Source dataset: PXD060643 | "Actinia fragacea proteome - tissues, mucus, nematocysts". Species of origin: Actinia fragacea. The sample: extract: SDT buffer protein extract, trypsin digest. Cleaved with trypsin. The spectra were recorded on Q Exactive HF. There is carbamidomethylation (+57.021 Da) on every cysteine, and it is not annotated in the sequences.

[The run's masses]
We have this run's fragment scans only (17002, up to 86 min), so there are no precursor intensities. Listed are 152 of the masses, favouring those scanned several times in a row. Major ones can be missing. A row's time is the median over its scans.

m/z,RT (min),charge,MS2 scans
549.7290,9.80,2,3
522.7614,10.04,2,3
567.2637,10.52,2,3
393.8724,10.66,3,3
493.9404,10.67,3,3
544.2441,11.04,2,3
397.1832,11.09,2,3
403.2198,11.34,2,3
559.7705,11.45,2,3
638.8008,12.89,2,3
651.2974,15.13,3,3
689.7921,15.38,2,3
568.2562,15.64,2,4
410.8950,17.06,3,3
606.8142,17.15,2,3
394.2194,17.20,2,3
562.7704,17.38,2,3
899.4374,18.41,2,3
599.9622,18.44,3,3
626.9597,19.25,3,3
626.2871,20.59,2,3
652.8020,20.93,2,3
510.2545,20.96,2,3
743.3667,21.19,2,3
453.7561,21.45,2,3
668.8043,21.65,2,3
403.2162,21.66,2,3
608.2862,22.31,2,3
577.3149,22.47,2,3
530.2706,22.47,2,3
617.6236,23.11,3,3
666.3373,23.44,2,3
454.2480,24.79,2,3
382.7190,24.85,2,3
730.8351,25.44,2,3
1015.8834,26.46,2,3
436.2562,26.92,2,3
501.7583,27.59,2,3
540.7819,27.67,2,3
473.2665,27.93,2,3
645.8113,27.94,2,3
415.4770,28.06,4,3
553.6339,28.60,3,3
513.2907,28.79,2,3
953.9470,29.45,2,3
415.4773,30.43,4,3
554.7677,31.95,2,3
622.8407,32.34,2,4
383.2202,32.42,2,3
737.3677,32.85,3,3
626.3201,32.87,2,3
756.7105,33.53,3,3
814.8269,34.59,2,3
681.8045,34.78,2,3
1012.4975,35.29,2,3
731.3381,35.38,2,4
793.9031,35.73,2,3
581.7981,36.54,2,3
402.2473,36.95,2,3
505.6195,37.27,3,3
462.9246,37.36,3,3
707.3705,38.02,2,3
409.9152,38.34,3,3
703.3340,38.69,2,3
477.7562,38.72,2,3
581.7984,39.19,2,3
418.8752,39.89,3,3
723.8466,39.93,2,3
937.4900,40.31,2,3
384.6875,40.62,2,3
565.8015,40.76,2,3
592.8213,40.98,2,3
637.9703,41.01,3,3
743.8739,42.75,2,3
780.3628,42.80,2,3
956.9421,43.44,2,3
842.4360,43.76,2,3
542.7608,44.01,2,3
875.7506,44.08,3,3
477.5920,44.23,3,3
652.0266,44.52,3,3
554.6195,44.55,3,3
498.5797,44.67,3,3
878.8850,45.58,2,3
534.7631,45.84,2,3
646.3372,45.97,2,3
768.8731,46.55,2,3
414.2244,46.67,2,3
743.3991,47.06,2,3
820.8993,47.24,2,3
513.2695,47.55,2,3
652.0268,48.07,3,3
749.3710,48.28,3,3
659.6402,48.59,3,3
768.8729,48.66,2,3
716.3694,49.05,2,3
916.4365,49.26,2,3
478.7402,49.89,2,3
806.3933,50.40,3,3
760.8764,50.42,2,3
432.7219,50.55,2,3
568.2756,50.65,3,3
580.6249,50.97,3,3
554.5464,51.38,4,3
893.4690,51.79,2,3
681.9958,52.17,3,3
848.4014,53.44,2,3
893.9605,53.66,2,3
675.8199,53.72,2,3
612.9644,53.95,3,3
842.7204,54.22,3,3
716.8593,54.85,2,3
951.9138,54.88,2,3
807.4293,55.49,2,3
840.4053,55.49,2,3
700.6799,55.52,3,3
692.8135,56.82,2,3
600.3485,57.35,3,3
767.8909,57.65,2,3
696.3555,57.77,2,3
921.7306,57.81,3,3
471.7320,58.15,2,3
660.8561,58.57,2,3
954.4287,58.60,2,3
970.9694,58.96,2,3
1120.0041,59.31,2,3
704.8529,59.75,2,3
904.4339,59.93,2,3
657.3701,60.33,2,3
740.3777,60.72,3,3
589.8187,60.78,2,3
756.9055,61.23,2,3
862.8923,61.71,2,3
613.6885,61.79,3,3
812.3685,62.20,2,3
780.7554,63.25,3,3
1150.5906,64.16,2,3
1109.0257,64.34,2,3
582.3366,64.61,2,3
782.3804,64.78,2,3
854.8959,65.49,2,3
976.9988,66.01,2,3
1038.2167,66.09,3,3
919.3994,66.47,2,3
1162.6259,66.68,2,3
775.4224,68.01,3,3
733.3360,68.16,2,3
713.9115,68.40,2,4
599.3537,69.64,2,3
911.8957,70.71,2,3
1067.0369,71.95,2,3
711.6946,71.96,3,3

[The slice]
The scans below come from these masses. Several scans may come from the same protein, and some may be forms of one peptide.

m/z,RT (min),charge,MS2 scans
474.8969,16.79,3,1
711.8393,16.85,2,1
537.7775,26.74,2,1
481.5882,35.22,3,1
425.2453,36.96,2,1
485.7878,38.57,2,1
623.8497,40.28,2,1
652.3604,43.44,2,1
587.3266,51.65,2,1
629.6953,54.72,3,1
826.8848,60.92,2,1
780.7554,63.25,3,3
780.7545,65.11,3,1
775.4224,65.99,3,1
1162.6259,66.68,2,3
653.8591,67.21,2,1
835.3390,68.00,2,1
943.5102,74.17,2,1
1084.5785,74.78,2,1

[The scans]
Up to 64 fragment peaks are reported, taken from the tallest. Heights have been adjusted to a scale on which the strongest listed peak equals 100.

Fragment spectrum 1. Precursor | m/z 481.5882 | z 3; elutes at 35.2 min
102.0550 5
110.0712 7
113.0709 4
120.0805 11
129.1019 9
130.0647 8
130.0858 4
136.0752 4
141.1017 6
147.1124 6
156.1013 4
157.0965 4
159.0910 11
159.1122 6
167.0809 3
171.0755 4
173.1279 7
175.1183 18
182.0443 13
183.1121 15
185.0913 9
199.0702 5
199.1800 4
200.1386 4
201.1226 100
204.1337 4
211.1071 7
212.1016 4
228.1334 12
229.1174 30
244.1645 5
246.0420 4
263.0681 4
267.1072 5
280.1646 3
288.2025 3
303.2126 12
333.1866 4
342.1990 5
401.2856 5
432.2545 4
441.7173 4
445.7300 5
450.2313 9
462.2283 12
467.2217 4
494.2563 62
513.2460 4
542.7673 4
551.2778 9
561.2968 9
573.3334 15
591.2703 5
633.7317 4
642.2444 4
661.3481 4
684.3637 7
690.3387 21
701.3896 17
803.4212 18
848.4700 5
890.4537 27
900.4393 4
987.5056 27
Peak labels: 102.0550: imm E, 157.0965: int(PS-CO), 167.0809: int(PS-H2O), 175.1183: y1, 185.0913: int(PS), 200.1386: int(LN-CO), 201.1226: a2, 211.1071: b2-H2O, 212.1016: int(NP), 228.1334: int(LN), 229.1174: b2, 303.2126: y2, 342.1990: b3, 432.2545: y3, 445.7300: y7++, 494.2563: y8++, 542.7673: y9-NH3++, 551.2778: y9++, 561.2968: y4, 690.3387: y5, 803.4212: y6, 890.4537: y7, 987.5056: y8
Shortlist: {"DLLNPSLEEEKR": "99%"}

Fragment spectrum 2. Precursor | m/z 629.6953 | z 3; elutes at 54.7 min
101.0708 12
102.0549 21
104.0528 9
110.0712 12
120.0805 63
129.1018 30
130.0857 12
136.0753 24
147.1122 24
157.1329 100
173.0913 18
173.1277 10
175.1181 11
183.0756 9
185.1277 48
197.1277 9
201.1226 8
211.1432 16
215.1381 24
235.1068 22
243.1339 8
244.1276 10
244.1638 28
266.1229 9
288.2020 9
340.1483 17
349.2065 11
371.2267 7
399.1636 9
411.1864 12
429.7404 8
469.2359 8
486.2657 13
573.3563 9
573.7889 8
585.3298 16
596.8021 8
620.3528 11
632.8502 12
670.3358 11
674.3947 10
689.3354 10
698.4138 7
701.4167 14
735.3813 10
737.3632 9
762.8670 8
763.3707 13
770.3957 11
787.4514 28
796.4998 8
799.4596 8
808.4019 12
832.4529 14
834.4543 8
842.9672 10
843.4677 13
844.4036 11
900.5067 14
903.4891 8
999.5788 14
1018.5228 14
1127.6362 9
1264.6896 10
Peak labels: 101.0708: imm Q, 102.0549: imm E, 110.0712: imm H, 129.1018: y1-H2O, 130.0857: y1-NH3, 147.1122: y1, 157.1329: a2, 173.1277: int(VT-CO), 185.1277: b2, 197.1277: int(TL-H2O), 201.1226: int(VT), 211.1432: int(PL), 215.1381: int(TL), 243.1339: int(LE), 244.1638: y2, 266.1229: int(HQ), 469.2359: y4-NH3, 486.2657: y4, 585.3298: y5, 632.8502: y11++, 674.3947: int(PLVHQV), 698.4138: y6, 787.4514: y14++, 799.4596: y7, 842.9672: y15-H2O++, 843.4677: y15-NH3++, 900.5067: y8, 999.5788: y9, 1127.6362: y10, 1264.6896: y11
Shortlist: {"ALEPLVHQVTTLVNQPK": "99%"}

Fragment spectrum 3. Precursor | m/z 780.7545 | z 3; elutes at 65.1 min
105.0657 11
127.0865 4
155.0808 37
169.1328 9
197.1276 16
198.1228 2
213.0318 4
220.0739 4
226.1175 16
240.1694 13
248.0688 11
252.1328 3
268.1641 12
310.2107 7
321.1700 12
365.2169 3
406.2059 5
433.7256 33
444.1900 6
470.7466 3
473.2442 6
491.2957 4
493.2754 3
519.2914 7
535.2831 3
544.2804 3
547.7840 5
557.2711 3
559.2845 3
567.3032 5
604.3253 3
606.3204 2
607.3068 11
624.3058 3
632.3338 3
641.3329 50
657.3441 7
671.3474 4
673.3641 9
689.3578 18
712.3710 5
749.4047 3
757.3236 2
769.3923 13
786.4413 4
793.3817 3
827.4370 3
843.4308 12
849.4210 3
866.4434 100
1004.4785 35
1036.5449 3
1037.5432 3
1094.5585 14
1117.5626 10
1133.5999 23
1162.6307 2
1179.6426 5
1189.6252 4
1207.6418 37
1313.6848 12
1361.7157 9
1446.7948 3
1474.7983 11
Peak labels: 127.0865: a2, 155.0808: b2, 226.1175: int(PGA), 252.1328: b3, 268.1641: int(GLP), 321.1700: y7++, 365.2169: int(LPGP), 406.2059: b5, 433.7256: y10++, 473.2442: y5, 493.2754: int(PGLPGA), 519.2914: int(PGPPGL), 535.2831: int(PGPP(+15.99)GL), 544.2804: y6, 567.3032: y13++, 624.3058: y7-NH3, 641.3329: y7, 671.3474: b8-H2O, 689.3578: b8, 712.3710: y8, 749.4047: y17++, 769.3923: y9, 843.4308: b10, 849.4210: y10-NH3, 866.4434: y10, 1036.5449: y12, 1037.5432: b12, 1094.5585: b13, 1133.5999: y13, 1179.6426: a14, 1189.6252: b14-H2O, 1207.6418: b14, 1361.7157: b16, 1446.7948: a17, 1474.7983: b17
Shortlist: {"GPPGPP(+15.99)GLPGPPGLPGLPGAPAGPSGR": "65%"}

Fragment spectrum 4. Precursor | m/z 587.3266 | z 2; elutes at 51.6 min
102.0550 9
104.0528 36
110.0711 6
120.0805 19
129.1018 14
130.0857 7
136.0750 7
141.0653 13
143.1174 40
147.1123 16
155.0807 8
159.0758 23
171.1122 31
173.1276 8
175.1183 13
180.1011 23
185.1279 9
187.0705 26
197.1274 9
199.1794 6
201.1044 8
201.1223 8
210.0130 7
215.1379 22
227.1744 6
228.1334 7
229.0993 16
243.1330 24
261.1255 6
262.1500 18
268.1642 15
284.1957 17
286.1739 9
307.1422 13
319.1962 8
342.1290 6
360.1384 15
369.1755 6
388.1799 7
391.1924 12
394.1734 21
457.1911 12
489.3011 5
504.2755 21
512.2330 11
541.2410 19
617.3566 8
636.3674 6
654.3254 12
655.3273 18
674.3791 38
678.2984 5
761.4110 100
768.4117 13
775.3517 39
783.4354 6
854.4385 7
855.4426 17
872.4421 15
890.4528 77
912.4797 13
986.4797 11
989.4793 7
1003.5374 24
Peak labels: 102.0550: imm E, 143.1174: a2, 171.1122: b2, 175.1183: y1, 262.1500: y2, 284.1957: b3, 391.1924: y3, 504.2755: y4, 617.3566: y5, 674.3791: y6, 761.4110: y7, 872.4421: y8-H2O, 890.4528: y8, 1003.5374: y9
Shortlist: {"GLLESGLLESR": "99%"}

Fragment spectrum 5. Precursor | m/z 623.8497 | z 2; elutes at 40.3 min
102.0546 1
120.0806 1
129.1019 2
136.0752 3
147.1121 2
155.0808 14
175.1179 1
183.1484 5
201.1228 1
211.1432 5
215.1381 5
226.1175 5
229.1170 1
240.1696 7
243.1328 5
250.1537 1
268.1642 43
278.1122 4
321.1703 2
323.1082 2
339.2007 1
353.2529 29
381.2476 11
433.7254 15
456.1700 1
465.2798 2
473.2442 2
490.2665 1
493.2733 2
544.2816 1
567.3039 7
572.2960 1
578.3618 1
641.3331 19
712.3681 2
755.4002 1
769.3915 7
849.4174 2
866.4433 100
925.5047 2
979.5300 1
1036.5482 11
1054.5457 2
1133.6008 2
Peak labels: 155.0808: int(PG), 175.1179: y1, 183.1484: a2, 211.1432: b2, 226.1175: int(PGA), 240.1696: a3, 250.1537: b3-H2O, 268.1642: b3, 321.1703: y7++, 339.2007: int(LPGA), 353.2529: a4, 381.2476: b4, 433.7254: y10++, 473.2442: y5, 490.2665: y11++, 493.2733: int(PGLPGA), 544.2816: y6, 567.3039: y13++, 641.3331: y7, 712.3681: y8, 769.3915: y9, 849.4174: y10-NH3, 866.4433: y10, 979.5300: y11, 1036.5482: y12, 1133.6008: y13
Shortlist: {"LPGLPGAPAGPSGR": "99%"}

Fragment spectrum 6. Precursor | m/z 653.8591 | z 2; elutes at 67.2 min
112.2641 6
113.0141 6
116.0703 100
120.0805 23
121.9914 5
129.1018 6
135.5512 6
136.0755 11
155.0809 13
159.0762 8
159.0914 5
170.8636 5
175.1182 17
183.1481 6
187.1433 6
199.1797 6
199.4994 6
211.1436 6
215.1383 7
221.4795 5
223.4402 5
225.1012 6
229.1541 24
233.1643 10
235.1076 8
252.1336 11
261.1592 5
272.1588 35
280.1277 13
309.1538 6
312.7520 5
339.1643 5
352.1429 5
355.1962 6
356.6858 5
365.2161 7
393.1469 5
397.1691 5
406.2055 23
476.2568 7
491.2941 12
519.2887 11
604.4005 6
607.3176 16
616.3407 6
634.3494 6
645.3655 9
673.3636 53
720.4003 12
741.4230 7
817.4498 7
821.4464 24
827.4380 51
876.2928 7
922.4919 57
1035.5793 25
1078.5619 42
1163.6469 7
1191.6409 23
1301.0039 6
Peak labels: 116.0703: y1, 155.0809: b2, 211.1436: y2-H2O, 229.1541: y2, 252.1336: b3, 309.1538: b4, 365.2161: y4-H2O, 406.2055: b5, 519.2887: int(PGPPGL), 634.3494: y7, 645.3655: a8, 673.3636: b8, 827.4380: b10, 1078.5619: b13, 1163.6469: a14, 1191.6409: b14
Shortlist: {"GPPGPPGLPGPPGLP": "99%"}

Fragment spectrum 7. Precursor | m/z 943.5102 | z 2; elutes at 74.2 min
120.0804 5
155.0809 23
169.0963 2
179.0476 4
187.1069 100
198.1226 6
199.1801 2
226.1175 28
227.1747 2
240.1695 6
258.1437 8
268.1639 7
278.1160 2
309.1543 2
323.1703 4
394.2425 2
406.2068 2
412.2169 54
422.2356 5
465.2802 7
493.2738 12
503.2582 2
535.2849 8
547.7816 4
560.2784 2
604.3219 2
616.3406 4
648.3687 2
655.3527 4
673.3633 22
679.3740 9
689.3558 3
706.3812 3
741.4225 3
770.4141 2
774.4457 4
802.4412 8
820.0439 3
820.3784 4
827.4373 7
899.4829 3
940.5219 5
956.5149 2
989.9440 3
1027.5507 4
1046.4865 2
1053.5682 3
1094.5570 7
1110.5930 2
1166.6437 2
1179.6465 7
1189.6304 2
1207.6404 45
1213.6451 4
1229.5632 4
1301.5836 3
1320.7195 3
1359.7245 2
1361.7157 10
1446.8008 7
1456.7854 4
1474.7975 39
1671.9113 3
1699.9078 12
Against scan 6, the neutral mass is about 579.30 Da heavier. Recurring here: that scan's b2, b4, b5, b8 and b10. Moved by the same mass: scan 6's y7 to 1213.6451 (y14 here).
Peak labels: 155.0809: b2, 169.0963: y2-H2O, 187.1069: y2, 268.1639: int(PGL), 309.1543: b4, 406.2068: b5, 422.2356: int(PGLPG), 503.2582: b6, 560.2784: b7, 655.3527: b8-H2O, 673.3633: b8, 770.4141: b9, 827.4373: b10, 1213.6451: y14, 1671.9113: a20, 1699.9078: b20
Shortlist: {"GPPGPPGLPGPPGLPGLPGSPA": "85%"}

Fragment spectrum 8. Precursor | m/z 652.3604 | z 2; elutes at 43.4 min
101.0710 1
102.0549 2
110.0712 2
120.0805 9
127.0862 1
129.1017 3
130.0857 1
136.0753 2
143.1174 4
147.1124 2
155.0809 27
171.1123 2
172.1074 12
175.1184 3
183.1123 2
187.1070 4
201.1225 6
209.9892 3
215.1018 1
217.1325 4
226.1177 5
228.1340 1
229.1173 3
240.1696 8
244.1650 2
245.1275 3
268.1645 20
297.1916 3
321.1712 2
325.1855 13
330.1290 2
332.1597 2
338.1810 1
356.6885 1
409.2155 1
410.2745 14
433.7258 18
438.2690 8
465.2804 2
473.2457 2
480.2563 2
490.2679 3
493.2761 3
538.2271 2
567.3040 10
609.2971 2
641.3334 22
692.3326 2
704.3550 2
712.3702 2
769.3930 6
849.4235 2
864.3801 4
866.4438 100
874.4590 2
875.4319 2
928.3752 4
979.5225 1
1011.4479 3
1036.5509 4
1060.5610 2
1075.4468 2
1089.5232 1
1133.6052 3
Relative to scan 5, this peptide measures about 57.02 Da heavier. Shared peaks include that scan's y9, y10, y10++, y11, y11++, y12, y13 and y13++. Shifted by that mass: scan 5's b2 to 268.1645 (b3 here), b3 to 325.1855 (b4 here), b4 to 438.2690 (b5 here).
Peak labels: 127.0862: int(PG-CO), 143.1174: a2, 155.0809: int(PG), 171.1123: b2, 175.1184: y1, 226.1177: int(PGA), 240.1696: a3, 268.1645: b3, 297.1916: a4, 321.1712: y7++, 325.1855: b4, 356.6885: y8++, 410.2745: a5, 433.7258: y10++, 438.2690: b5, 473.2457: y5, 490.2679: y11++, 493.2761: int(PGLPGA), 567.3040: y13++, 641.3334: y7, 712.3702: y8, 769.3930: y9, 849.4235: y10-NH3, 866.4438: y10, 979.5225: y11, 1036.5509: y12, 1133.6052: y13
Shortlist: {"GLPGLPGAPAGPSGR": "99%"}

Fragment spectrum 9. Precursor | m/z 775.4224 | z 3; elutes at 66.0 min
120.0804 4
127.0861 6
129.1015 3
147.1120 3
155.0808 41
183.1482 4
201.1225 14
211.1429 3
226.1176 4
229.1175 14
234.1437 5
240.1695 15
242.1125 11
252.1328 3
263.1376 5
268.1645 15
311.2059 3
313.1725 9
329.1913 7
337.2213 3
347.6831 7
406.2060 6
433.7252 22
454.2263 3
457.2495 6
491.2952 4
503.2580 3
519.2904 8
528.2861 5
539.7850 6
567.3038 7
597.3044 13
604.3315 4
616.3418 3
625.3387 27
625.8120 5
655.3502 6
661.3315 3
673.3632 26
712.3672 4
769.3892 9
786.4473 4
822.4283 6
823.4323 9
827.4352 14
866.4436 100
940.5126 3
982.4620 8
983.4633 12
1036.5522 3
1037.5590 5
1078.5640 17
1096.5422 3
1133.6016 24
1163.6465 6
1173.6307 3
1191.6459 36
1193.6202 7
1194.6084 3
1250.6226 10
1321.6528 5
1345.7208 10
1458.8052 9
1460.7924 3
Against scan 7, the neutral mass is about 438.24 Da heavier. Shared peaks include scan 7's b2, b5, b6, b8 and b10. Moved by the same mass: scan 7's y2 to 625.3387 (y7 here).
Peak labels: 127.0861: a2, 155.0808: b2, 183.1482: int(LP-CO), 211.1429: int(LP), 226.1176: int(PAG), 242.1125: int(PGS), 252.1328: b3, 268.1645: int(PGL), 313.1725: y7++, 329.1913: y3, 347.6831: y8-H2O++, 406.2060: b5, 433.7252: y10++, 457.2495: y5, 503.2580: b6, 519.2904: int(PGPPGL), 528.2861: y6, 567.3038: y13++, 625.3387: y7, 655.3502: b8-H2O, 673.3632: b8, 712.3672: y8, 769.3892: y9, 827.4352: b10, 866.4436: y10, 1036.5522: y12, 1078.5640: b13, 1133.6016: y13, 1163.6465: a14, 1173.6307: b14-H2O, 1191.6459: b14, 1345.7208: b16, 1458.8052: b17
Shortlist: {"GPPGPPGLPGPPGLPGLPGSPAGAPGR": "98%"}

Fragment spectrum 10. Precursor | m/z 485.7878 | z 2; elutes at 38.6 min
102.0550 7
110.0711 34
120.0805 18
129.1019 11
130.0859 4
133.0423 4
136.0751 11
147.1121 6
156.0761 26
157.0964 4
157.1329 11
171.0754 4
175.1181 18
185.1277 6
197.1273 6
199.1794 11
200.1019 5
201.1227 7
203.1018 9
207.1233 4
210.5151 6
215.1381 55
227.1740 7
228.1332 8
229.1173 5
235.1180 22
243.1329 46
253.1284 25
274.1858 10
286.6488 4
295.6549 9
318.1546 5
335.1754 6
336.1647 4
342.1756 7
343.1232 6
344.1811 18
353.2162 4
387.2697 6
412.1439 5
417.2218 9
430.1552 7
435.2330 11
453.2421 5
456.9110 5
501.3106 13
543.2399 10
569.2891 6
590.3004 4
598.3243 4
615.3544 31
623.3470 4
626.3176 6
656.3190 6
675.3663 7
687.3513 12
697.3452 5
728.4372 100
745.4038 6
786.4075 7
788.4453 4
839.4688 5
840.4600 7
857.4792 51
Peak labels: 102.0550: imm E, 175.1181: y1, 215.1381: a2, 228.1332: int(LN), 243.1329: b2, 274.1858: y2, 342.1756: int(LNN), 387.2697: y3, 501.3106: y4, 598.3243: y5-NH3, 615.3544: y5, 728.4372: y6, 839.4688: y7-H2O, 840.4600: y7-NH3, 857.4792: y7
Shortlist: {"IELNNIVR": "99%"}

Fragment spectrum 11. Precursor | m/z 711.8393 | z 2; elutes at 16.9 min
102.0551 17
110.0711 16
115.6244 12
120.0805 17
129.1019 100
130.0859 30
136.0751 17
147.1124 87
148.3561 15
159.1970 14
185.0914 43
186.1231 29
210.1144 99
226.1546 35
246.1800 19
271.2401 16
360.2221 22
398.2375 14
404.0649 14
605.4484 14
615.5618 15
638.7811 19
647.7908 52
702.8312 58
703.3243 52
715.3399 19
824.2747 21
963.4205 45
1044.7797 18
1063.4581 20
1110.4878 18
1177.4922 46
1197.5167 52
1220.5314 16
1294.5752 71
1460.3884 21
Peak labels: 102.0551: imm E, 120.0805: imm F, 129.1019: y1-H2O, 130.0859: y1-NH3, 147.1124: y1, 185.0914: int(PS), 226.1546: b2, 246.1800: y2, 360.2221: y3, 638.7811: b11++, 647.7908: y11++, 702.8312: precursor-H2O++, 703.3243: precursor-NH3++, 963.4205: y8, 1063.4581: b9, 1110.4878: y9, 1177.4922: b10, 1197.5167: y10, 1294.5752: y11
Shortlist: {"KPSFTEDEENVK": "99%"}

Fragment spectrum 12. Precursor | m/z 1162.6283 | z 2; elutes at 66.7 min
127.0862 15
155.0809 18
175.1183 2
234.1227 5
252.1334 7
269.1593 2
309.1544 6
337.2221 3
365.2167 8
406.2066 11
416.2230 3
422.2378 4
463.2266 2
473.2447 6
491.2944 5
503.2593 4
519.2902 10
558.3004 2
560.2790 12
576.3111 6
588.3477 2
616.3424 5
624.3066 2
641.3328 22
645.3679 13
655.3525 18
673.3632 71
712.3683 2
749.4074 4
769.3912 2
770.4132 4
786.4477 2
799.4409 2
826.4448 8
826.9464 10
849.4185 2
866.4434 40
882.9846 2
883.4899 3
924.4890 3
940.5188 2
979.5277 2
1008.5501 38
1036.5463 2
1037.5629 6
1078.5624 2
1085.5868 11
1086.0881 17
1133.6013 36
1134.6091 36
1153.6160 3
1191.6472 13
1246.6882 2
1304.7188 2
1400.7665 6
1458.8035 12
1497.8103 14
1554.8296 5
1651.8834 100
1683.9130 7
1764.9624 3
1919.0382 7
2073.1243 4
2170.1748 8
Against scan 6, the neutral mass is about 1017.54 Da heavier. The peaks in common include that scan's b2, b3, b4, b5, b8, b13 and b14. Shifted by that mass: scan 6's y1 to 1133.6013 (y13 here), y2 to 1246.6882 (y14 here), y7 to 1651.8834 (y19 here).
Peak labels: 127.0862: a2, 155.0809: b2, 175.1183: y1, 234.1227: b3-H2O, 252.1334: b3, 309.1544: b4, 365.2167: int(PPGL), 406.2066: b5, 416.2230: y4, 422.2378: int(PGLPG), 473.2447: y5, 503.2593: b6, 519.2902: int(PGPPGL), 558.3004: y13-H2O++, 560.2790: b7, 624.3066: y7-NH3, 641.3328: y7, 645.3679: a8, 655.3525: b8-H2O, 673.3632: b8, 712.3683: y8, 749.4074: y17++, 769.3912: y9, 770.4132: b9, 826.4448: y19++, 826.9464: y19++ 13C, 849.4185: y10-NH3, 866.4434: y10, 882.9846: y20++, 883.4899: y20++ 13C, 924.4890: b11, 979.5277: y11, 1008.5501: y23++, 1036.5463: y12, 1078.5624: b13, 1085.5868: y25++, 1086.0881: y25++ 13C, 1133.6013: y13, 1134.6091: y13 13C, 1153.6160: precursor-H2O++, 1191.6472: b14, 1246.6882: y14, 1400.7665: y16, 1458.8035: b17, 1497.8103: y17, 1554.8296: y18, 1651.8834: y19, 1683.9130: b20, 1764.9624: y20, 1919.0382: y22, 2073.1243: y24, 2170.1748: y25
Shortlist: {"GPPGPPGLPGPPGLPGLPGAPAGPSGR": "99%"}

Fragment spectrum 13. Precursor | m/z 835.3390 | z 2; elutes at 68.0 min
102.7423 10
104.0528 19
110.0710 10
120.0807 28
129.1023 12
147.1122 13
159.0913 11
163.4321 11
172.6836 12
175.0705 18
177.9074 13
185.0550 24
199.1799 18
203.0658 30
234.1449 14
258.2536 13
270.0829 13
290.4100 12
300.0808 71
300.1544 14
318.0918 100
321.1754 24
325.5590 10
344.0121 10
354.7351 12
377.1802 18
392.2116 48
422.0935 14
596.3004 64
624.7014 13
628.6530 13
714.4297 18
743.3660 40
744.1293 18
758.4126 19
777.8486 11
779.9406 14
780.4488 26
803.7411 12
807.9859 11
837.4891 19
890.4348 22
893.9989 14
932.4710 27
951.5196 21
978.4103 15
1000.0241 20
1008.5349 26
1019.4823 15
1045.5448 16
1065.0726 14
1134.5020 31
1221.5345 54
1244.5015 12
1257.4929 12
Peak labels: 104.0528: imm M, 120.0807: imm F, 129.1023: y1-H2O, 147.1122: y1, 175.0705: a2, 185.0550: b2-H2O, 203.0658: b2, 234.1449: y2, 300.0808: b3-H2O, 318.0918: b3, 321.1754: y3, 392.2116: y4, 596.3004: y6, 743.3660: y7, 890.4348: y8, 1019.4823: y9, 1134.5020: y10, 1221.5345: y11
Shortlist: {"DSDMSDEFFGFASSK": "99%"}

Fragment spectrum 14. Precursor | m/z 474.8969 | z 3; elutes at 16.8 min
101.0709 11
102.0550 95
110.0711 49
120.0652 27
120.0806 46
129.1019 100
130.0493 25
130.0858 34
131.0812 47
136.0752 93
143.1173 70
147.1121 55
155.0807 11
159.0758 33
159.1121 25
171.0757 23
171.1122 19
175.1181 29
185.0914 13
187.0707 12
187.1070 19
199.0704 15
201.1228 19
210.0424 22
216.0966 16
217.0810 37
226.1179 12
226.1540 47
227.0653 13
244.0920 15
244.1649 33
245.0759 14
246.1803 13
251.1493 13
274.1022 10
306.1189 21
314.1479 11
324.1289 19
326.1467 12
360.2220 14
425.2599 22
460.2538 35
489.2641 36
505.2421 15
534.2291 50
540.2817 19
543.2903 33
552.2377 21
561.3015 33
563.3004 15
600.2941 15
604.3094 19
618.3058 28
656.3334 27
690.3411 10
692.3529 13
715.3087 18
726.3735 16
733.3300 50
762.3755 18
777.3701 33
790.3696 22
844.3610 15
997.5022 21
The same neutral mass as scan 11, in a different charge state and at about the same time. Recurring here: scan 11's b2, y1, y2 and y3.
Peak labels: 102.0550: imm E, 120.0806: imm F, 129.1019: y1-H2O, 130.0858: y1-NH3, 147.1121: y1, 226.1540: b2, 246.1803: y2, 360.2220: y3, 460.2538: b4, 489.2641: y4, 543.2903: b5-H2O, 561.3015: b5, 600.2941: y5-H2O, 618.3058: y5, 690.3411: b6, 733.3300: y6, 844.3610: y7-H2O
Shortlist: {"KPSFTEDEENVK": "99%"}

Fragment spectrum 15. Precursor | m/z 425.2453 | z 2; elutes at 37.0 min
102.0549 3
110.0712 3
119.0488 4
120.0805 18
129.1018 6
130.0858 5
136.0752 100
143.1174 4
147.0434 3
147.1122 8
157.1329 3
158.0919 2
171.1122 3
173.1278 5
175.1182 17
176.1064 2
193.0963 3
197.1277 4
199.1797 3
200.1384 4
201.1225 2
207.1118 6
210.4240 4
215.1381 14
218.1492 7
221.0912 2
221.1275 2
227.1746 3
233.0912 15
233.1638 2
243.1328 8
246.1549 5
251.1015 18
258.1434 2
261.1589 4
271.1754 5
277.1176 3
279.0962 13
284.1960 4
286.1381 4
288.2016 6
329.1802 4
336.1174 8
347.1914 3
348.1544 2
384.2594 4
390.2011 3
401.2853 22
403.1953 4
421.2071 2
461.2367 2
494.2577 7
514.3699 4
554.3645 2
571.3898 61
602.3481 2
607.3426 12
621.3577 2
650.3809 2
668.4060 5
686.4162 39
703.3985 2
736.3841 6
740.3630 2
Peak labels: 136.0752: imm Y, 143.1174: int(GI-CO), 158.0919: y1-NH3, 171.1122: int(GI), 175.1182: y1, 199.1797: int(II-CO), 227.1746: int(II), 251.1015: a2, 271.1754: y2-NH3, 279.0962: b2, 284.1960: int(GII), 286.1381: int(DGI), 288.2016: y2, 336.1174: b3, 384.2594: y3-NH3, 401.2853: y3, 514.3699: y4, 554.3645: y5-NH3, 571.3898: y5, 668.4060: y6-H2O, 686.4162: y6
Shortlist: {"YDGIILR": "99%"}

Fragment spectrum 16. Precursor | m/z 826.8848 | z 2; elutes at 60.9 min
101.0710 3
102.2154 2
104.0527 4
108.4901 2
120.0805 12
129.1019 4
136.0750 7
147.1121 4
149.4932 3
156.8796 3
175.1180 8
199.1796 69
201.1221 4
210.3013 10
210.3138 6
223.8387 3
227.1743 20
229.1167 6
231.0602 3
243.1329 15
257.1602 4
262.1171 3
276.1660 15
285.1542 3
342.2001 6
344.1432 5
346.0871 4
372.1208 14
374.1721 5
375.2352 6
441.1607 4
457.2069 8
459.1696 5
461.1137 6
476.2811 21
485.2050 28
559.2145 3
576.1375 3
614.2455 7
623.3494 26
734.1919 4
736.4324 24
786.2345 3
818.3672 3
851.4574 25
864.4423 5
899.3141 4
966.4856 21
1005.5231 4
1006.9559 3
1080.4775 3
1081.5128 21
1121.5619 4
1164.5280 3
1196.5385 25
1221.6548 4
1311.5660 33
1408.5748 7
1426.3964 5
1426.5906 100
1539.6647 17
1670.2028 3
Peak labels: 120.0805: imm F, 175.1180: y1, 199.1796: a2, 201.1221: int(TV), 227.1743: b2, 229.1167: int(LD), 231.0602: int(DD), 276.1660: y2, 342.2001: b3, 344.1432: int(LDD), 346.0871: int(DDD), 375.2352: y3, 459.1696: int(LDDD), 461.1137: int(DDDD), 476.2811: y4, 623.3494: y5, 736.4324: y6, 818.3672: precursor-NH3++, 851.4574: y7, 966.4856: y8, 1081.5128: y9, 1196.5385: y10, 1311.5660: y11, 1408.5748: y12-H2O, 1426.5906: y12, 1539.6647: y13
Shortlist: {"ILDDDDDDLFTVTR": "99%"}

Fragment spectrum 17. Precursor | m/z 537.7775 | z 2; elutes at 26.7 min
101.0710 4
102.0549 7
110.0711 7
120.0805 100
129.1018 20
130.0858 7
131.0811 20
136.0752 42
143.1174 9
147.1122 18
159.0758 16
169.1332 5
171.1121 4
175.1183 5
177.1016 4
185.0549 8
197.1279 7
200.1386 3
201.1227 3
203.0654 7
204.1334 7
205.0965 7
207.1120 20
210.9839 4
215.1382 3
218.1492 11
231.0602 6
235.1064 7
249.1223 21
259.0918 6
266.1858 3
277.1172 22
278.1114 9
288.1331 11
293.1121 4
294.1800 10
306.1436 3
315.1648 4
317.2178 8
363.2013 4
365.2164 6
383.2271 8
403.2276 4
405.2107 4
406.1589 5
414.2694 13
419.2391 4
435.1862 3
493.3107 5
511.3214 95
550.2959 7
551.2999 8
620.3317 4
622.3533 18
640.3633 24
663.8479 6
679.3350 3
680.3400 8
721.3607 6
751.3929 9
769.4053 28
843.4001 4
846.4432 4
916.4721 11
Peak labels: 102.0549: imm E, 120.0805: imm F, 129.1018: y1-H2O, 130.0858: y1-NH3, 131.0811: a2, 143.1174: int(VA-CO), 147.1122: y1, 159.0758: b2, 169.1332: int(PV-CO), 171.1121: int(VA), 197.1279: int(PV), 200.1386: y2-H2O, 201.1227: y2-NH3, 207.1120: int(SF-CO), 218.1492: y2, 235.1064: int(SF), 249.1223: int(FE-CO), 259.0918: int(EE), 277.1172: int(FE), 288.1331: b3-H2O, 294.1800: int(PPV), 306.1436: b3, 317.2178: y3, 365.2164: int(PPVA), 406.1589: int(FEE), 414.2694: y4, 435.1862: b4, 511.3214: y5, 622.3533: y6-H2O, 640.3633: y6, 751.3929: y7-H2O, 769.4053: y7, 916.4721: y8
Shortlist: {"ASFEEPPVAK": "99%"}

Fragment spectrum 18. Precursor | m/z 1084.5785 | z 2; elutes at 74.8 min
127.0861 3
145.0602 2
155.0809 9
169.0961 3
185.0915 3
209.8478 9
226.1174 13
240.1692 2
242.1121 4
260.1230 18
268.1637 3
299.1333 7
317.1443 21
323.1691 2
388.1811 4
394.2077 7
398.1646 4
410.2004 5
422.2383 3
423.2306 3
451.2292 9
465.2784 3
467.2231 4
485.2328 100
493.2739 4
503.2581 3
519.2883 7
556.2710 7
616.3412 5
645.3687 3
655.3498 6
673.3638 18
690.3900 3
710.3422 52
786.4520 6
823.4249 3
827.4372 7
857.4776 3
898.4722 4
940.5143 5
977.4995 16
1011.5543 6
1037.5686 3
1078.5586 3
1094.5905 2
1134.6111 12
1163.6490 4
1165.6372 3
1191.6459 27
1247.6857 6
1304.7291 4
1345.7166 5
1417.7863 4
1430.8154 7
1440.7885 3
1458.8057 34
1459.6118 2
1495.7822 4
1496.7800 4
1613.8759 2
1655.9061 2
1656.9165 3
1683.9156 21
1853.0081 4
Against scan 12, this peptide measures about 156.10 Da lighter. Shared peaks include scan 12's b2, b6, b8, b13, b14, b17 and b20. Moved by the same mass: scan 12's y4 to 260.1230 (y3 here), y5 to 317.1443 (y4 here), y7 to 485.2328 (y6 here), y8 to 556.2710 (y7 here), y10 to 710.3422 (y9 here).
Peak labels: 127.0861: a2, 145.0602: y2-H2O, 155.0809: b2, 169.0961: int(AP), 185.0915: int(PS), 226.1174: int(PGA), 242.1121: y3-H2O, 260.1230: y3, 268.1637: int(PGL), 299.1333: y4-H2O, 317.1443: y4, 323.1691: int(PGAP), 388.1811: y5, 394.2077: int(PGAPA), 410.2004: int(PAGPS), 422.2383: int(PGLPG), 451.2292: int(PGAPAG), 467.2231: y6-H2O, 485.2328: y6, 493.2739: int(PGLPGA), 503.2581: b6, 519.2883: int(PGPPGL), 556.2710: y7, 645.3687: a8, 655.3498: b8-H2O, 673.3638: b8, 710.3422: y9, 823.4249: y10, 827.4372: b10, 977.4995: y12, 1078.5586: b13, 1163.6490: a14, 1191.6459: b14, 1345.7166: b16, 1430.8154: a17, 1440.7885: b17-H2O, 1458.8057: b17, 1495.7822: y18, 1496.7800: y18 13C, 1683.9156: b20
Shortlist: {"GPPGPPGLPGPPGLPGLPGAPAGPSG": "98%"}

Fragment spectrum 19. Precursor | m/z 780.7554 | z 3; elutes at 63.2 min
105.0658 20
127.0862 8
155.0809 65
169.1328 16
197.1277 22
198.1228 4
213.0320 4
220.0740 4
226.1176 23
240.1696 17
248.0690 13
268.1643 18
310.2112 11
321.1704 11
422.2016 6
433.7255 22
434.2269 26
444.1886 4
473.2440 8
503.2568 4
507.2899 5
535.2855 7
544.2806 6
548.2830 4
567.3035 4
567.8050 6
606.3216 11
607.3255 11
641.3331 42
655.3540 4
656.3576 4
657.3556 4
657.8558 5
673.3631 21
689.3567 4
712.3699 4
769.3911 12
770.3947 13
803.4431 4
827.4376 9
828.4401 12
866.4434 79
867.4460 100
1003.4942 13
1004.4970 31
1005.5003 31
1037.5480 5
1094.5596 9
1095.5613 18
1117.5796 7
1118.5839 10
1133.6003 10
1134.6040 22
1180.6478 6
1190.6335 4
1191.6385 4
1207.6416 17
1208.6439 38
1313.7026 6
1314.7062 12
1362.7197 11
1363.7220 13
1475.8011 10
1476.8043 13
Relative to scan 12, this peptide measures about 16.00 Da heavier. Recurring here: scan 12's b6, b8, y5, y7, y8, y9, y10 and y13. Moved by the same mass: scan 12's b13 to 1094.5596, b14 to 1207.6416.
Peak labels: 127.0862: a2, 155.0809: b2, 226.1176: int(PGA), 268.1643: int(PGL), 321.1704: y7++, 422.2016: int(PGPP(+15.99)G), 433.7255: y10++, 473.2440: y5, 503.2568: b6, 535.2855: int(PGPP(+15.99)GL), 544.2806: y6, 567.3035: y13++, 641.3331: y7, 655.3540: b8-H2O, 673.3631: b8, 712.3699: y8, 769.3911: y9, 827.4376: b10, 866.4434: y10, 1094.5596: b13, 1133.6003: y13, 1207.6416: b14
Shortlist: {"GPPGPPGLPGPP(+15.99)GLPGLPGAPAGPSGR": "65%"}

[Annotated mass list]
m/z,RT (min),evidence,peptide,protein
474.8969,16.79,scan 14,KPSFTEDEENVK,WASH complex subunit 2-like (A0A6P8HXF4)
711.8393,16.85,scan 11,KPSFTEDEENVK,WASH complex subunit 2-like (A0A6P8HXF4)
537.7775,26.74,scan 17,ASFEEPPVAK,WASH complex subunit 2-like (A0A6P8HXF4)
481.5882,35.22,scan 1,DLLNPSLEEEKR,40S ribosomal protein S27 (A0A6P8ICE8)
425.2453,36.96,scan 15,YDGIILR,Large ribosomal subunit protein uL5 (A0A6P8HRE4)
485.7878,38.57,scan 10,IELNNIVR,Uncharacterized protein LOC116301202 (A0A6P8IGY1)
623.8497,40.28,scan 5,LPGLPGAPAGPSGR,Collagen alpha-1(IX) chain-like (A0A6P8I6A9)
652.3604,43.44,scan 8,GLPGLPGAPAGPSGR,Collagen alpha-1(IX) chain-like (A0A6P8I6A9)
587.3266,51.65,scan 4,GLLESGLLESR,Uncharacterized protein LOC116301202 (A0A6P8IGY1)
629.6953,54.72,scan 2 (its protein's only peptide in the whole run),ALEPLVHQVTTLVNQPK,Catenin alpha-2-like (A0A6P8IB19) (rests on one peptide)
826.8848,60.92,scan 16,ILDDDDDDLFTVTR,WASH complex subunit 2-like (A0A6P8HXF4)
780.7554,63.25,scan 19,GPPGPPGLPGPP(+15.99)GLPGLPGAPAGPSGR (uncertain),"Collagen alpha-1(IX) chain-like (A0A6P8I6A9), if the peptide is right"
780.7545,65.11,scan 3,GPPGPP(+15.99)GLPGPPGLPGLPGAPAGPSGR (uncertain),"Collagen alpha-1(IX) chain-like (A0A6P8I6A9), if the peptide is right"
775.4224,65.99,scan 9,GPPGPPGLPGPPGLPGLPGSPAGAPGR,Collagen alpha-1(IX) chain-like (A0A6P8I6A9)
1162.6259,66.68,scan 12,GPPGPPGLPGPPGLPGLPGAPAGPSGR,Collagen alpha-1(IX) chain-like (A0A6P8I6A9)
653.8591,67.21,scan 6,GPPGPPGLPGPPGLP,Collagen alpha-1(IX) chain-like (A0A6P8I6A9)
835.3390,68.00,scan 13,DSDMSDEFFGFASSK,WASH complex subunit 2-like (A0A6P8HXF4)
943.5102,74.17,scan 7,GPPGPPGLPGPPGLPGLPGSPA,Collagen alpha-1(IX) chain-like (A0A6P8I6A9)
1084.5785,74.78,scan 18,GPPGPPGLPGPPGLPGLPGAPAGPSG,Collagen alpha-1(IX) chain-like (A0A6P8I6A9)

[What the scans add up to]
- Scans 4 and 10: 2 peptides of Uncharacterized protein LOC116301202 (LOC116301202, A0A6P8IGY1, Actinia tenebrosa). These scans cover residues 140-150 and 184-191 of its 431 residues.
- Scans 5, 6, 7, 8, 9, 12 and 18: 7 peptides of Collagen alpha-1(IX) chain-like (LOC116296641, A0A6P8I6A9, Actinia tenebrosa). These scans cover residues 99-125 and 338-364 of its 431 residues. Scans 3 and 19 may belong here too.
- Scans 11, 13, 14, 16 and 17: 4 peptides of WASH complex subunit 2-like (LOC116293910, A0A6P8HXF4, Actinia tenebrosa). These scans cover residues 956-967, 1176-1185, 1271-1285 and 1540-1553 of its 1659 residues.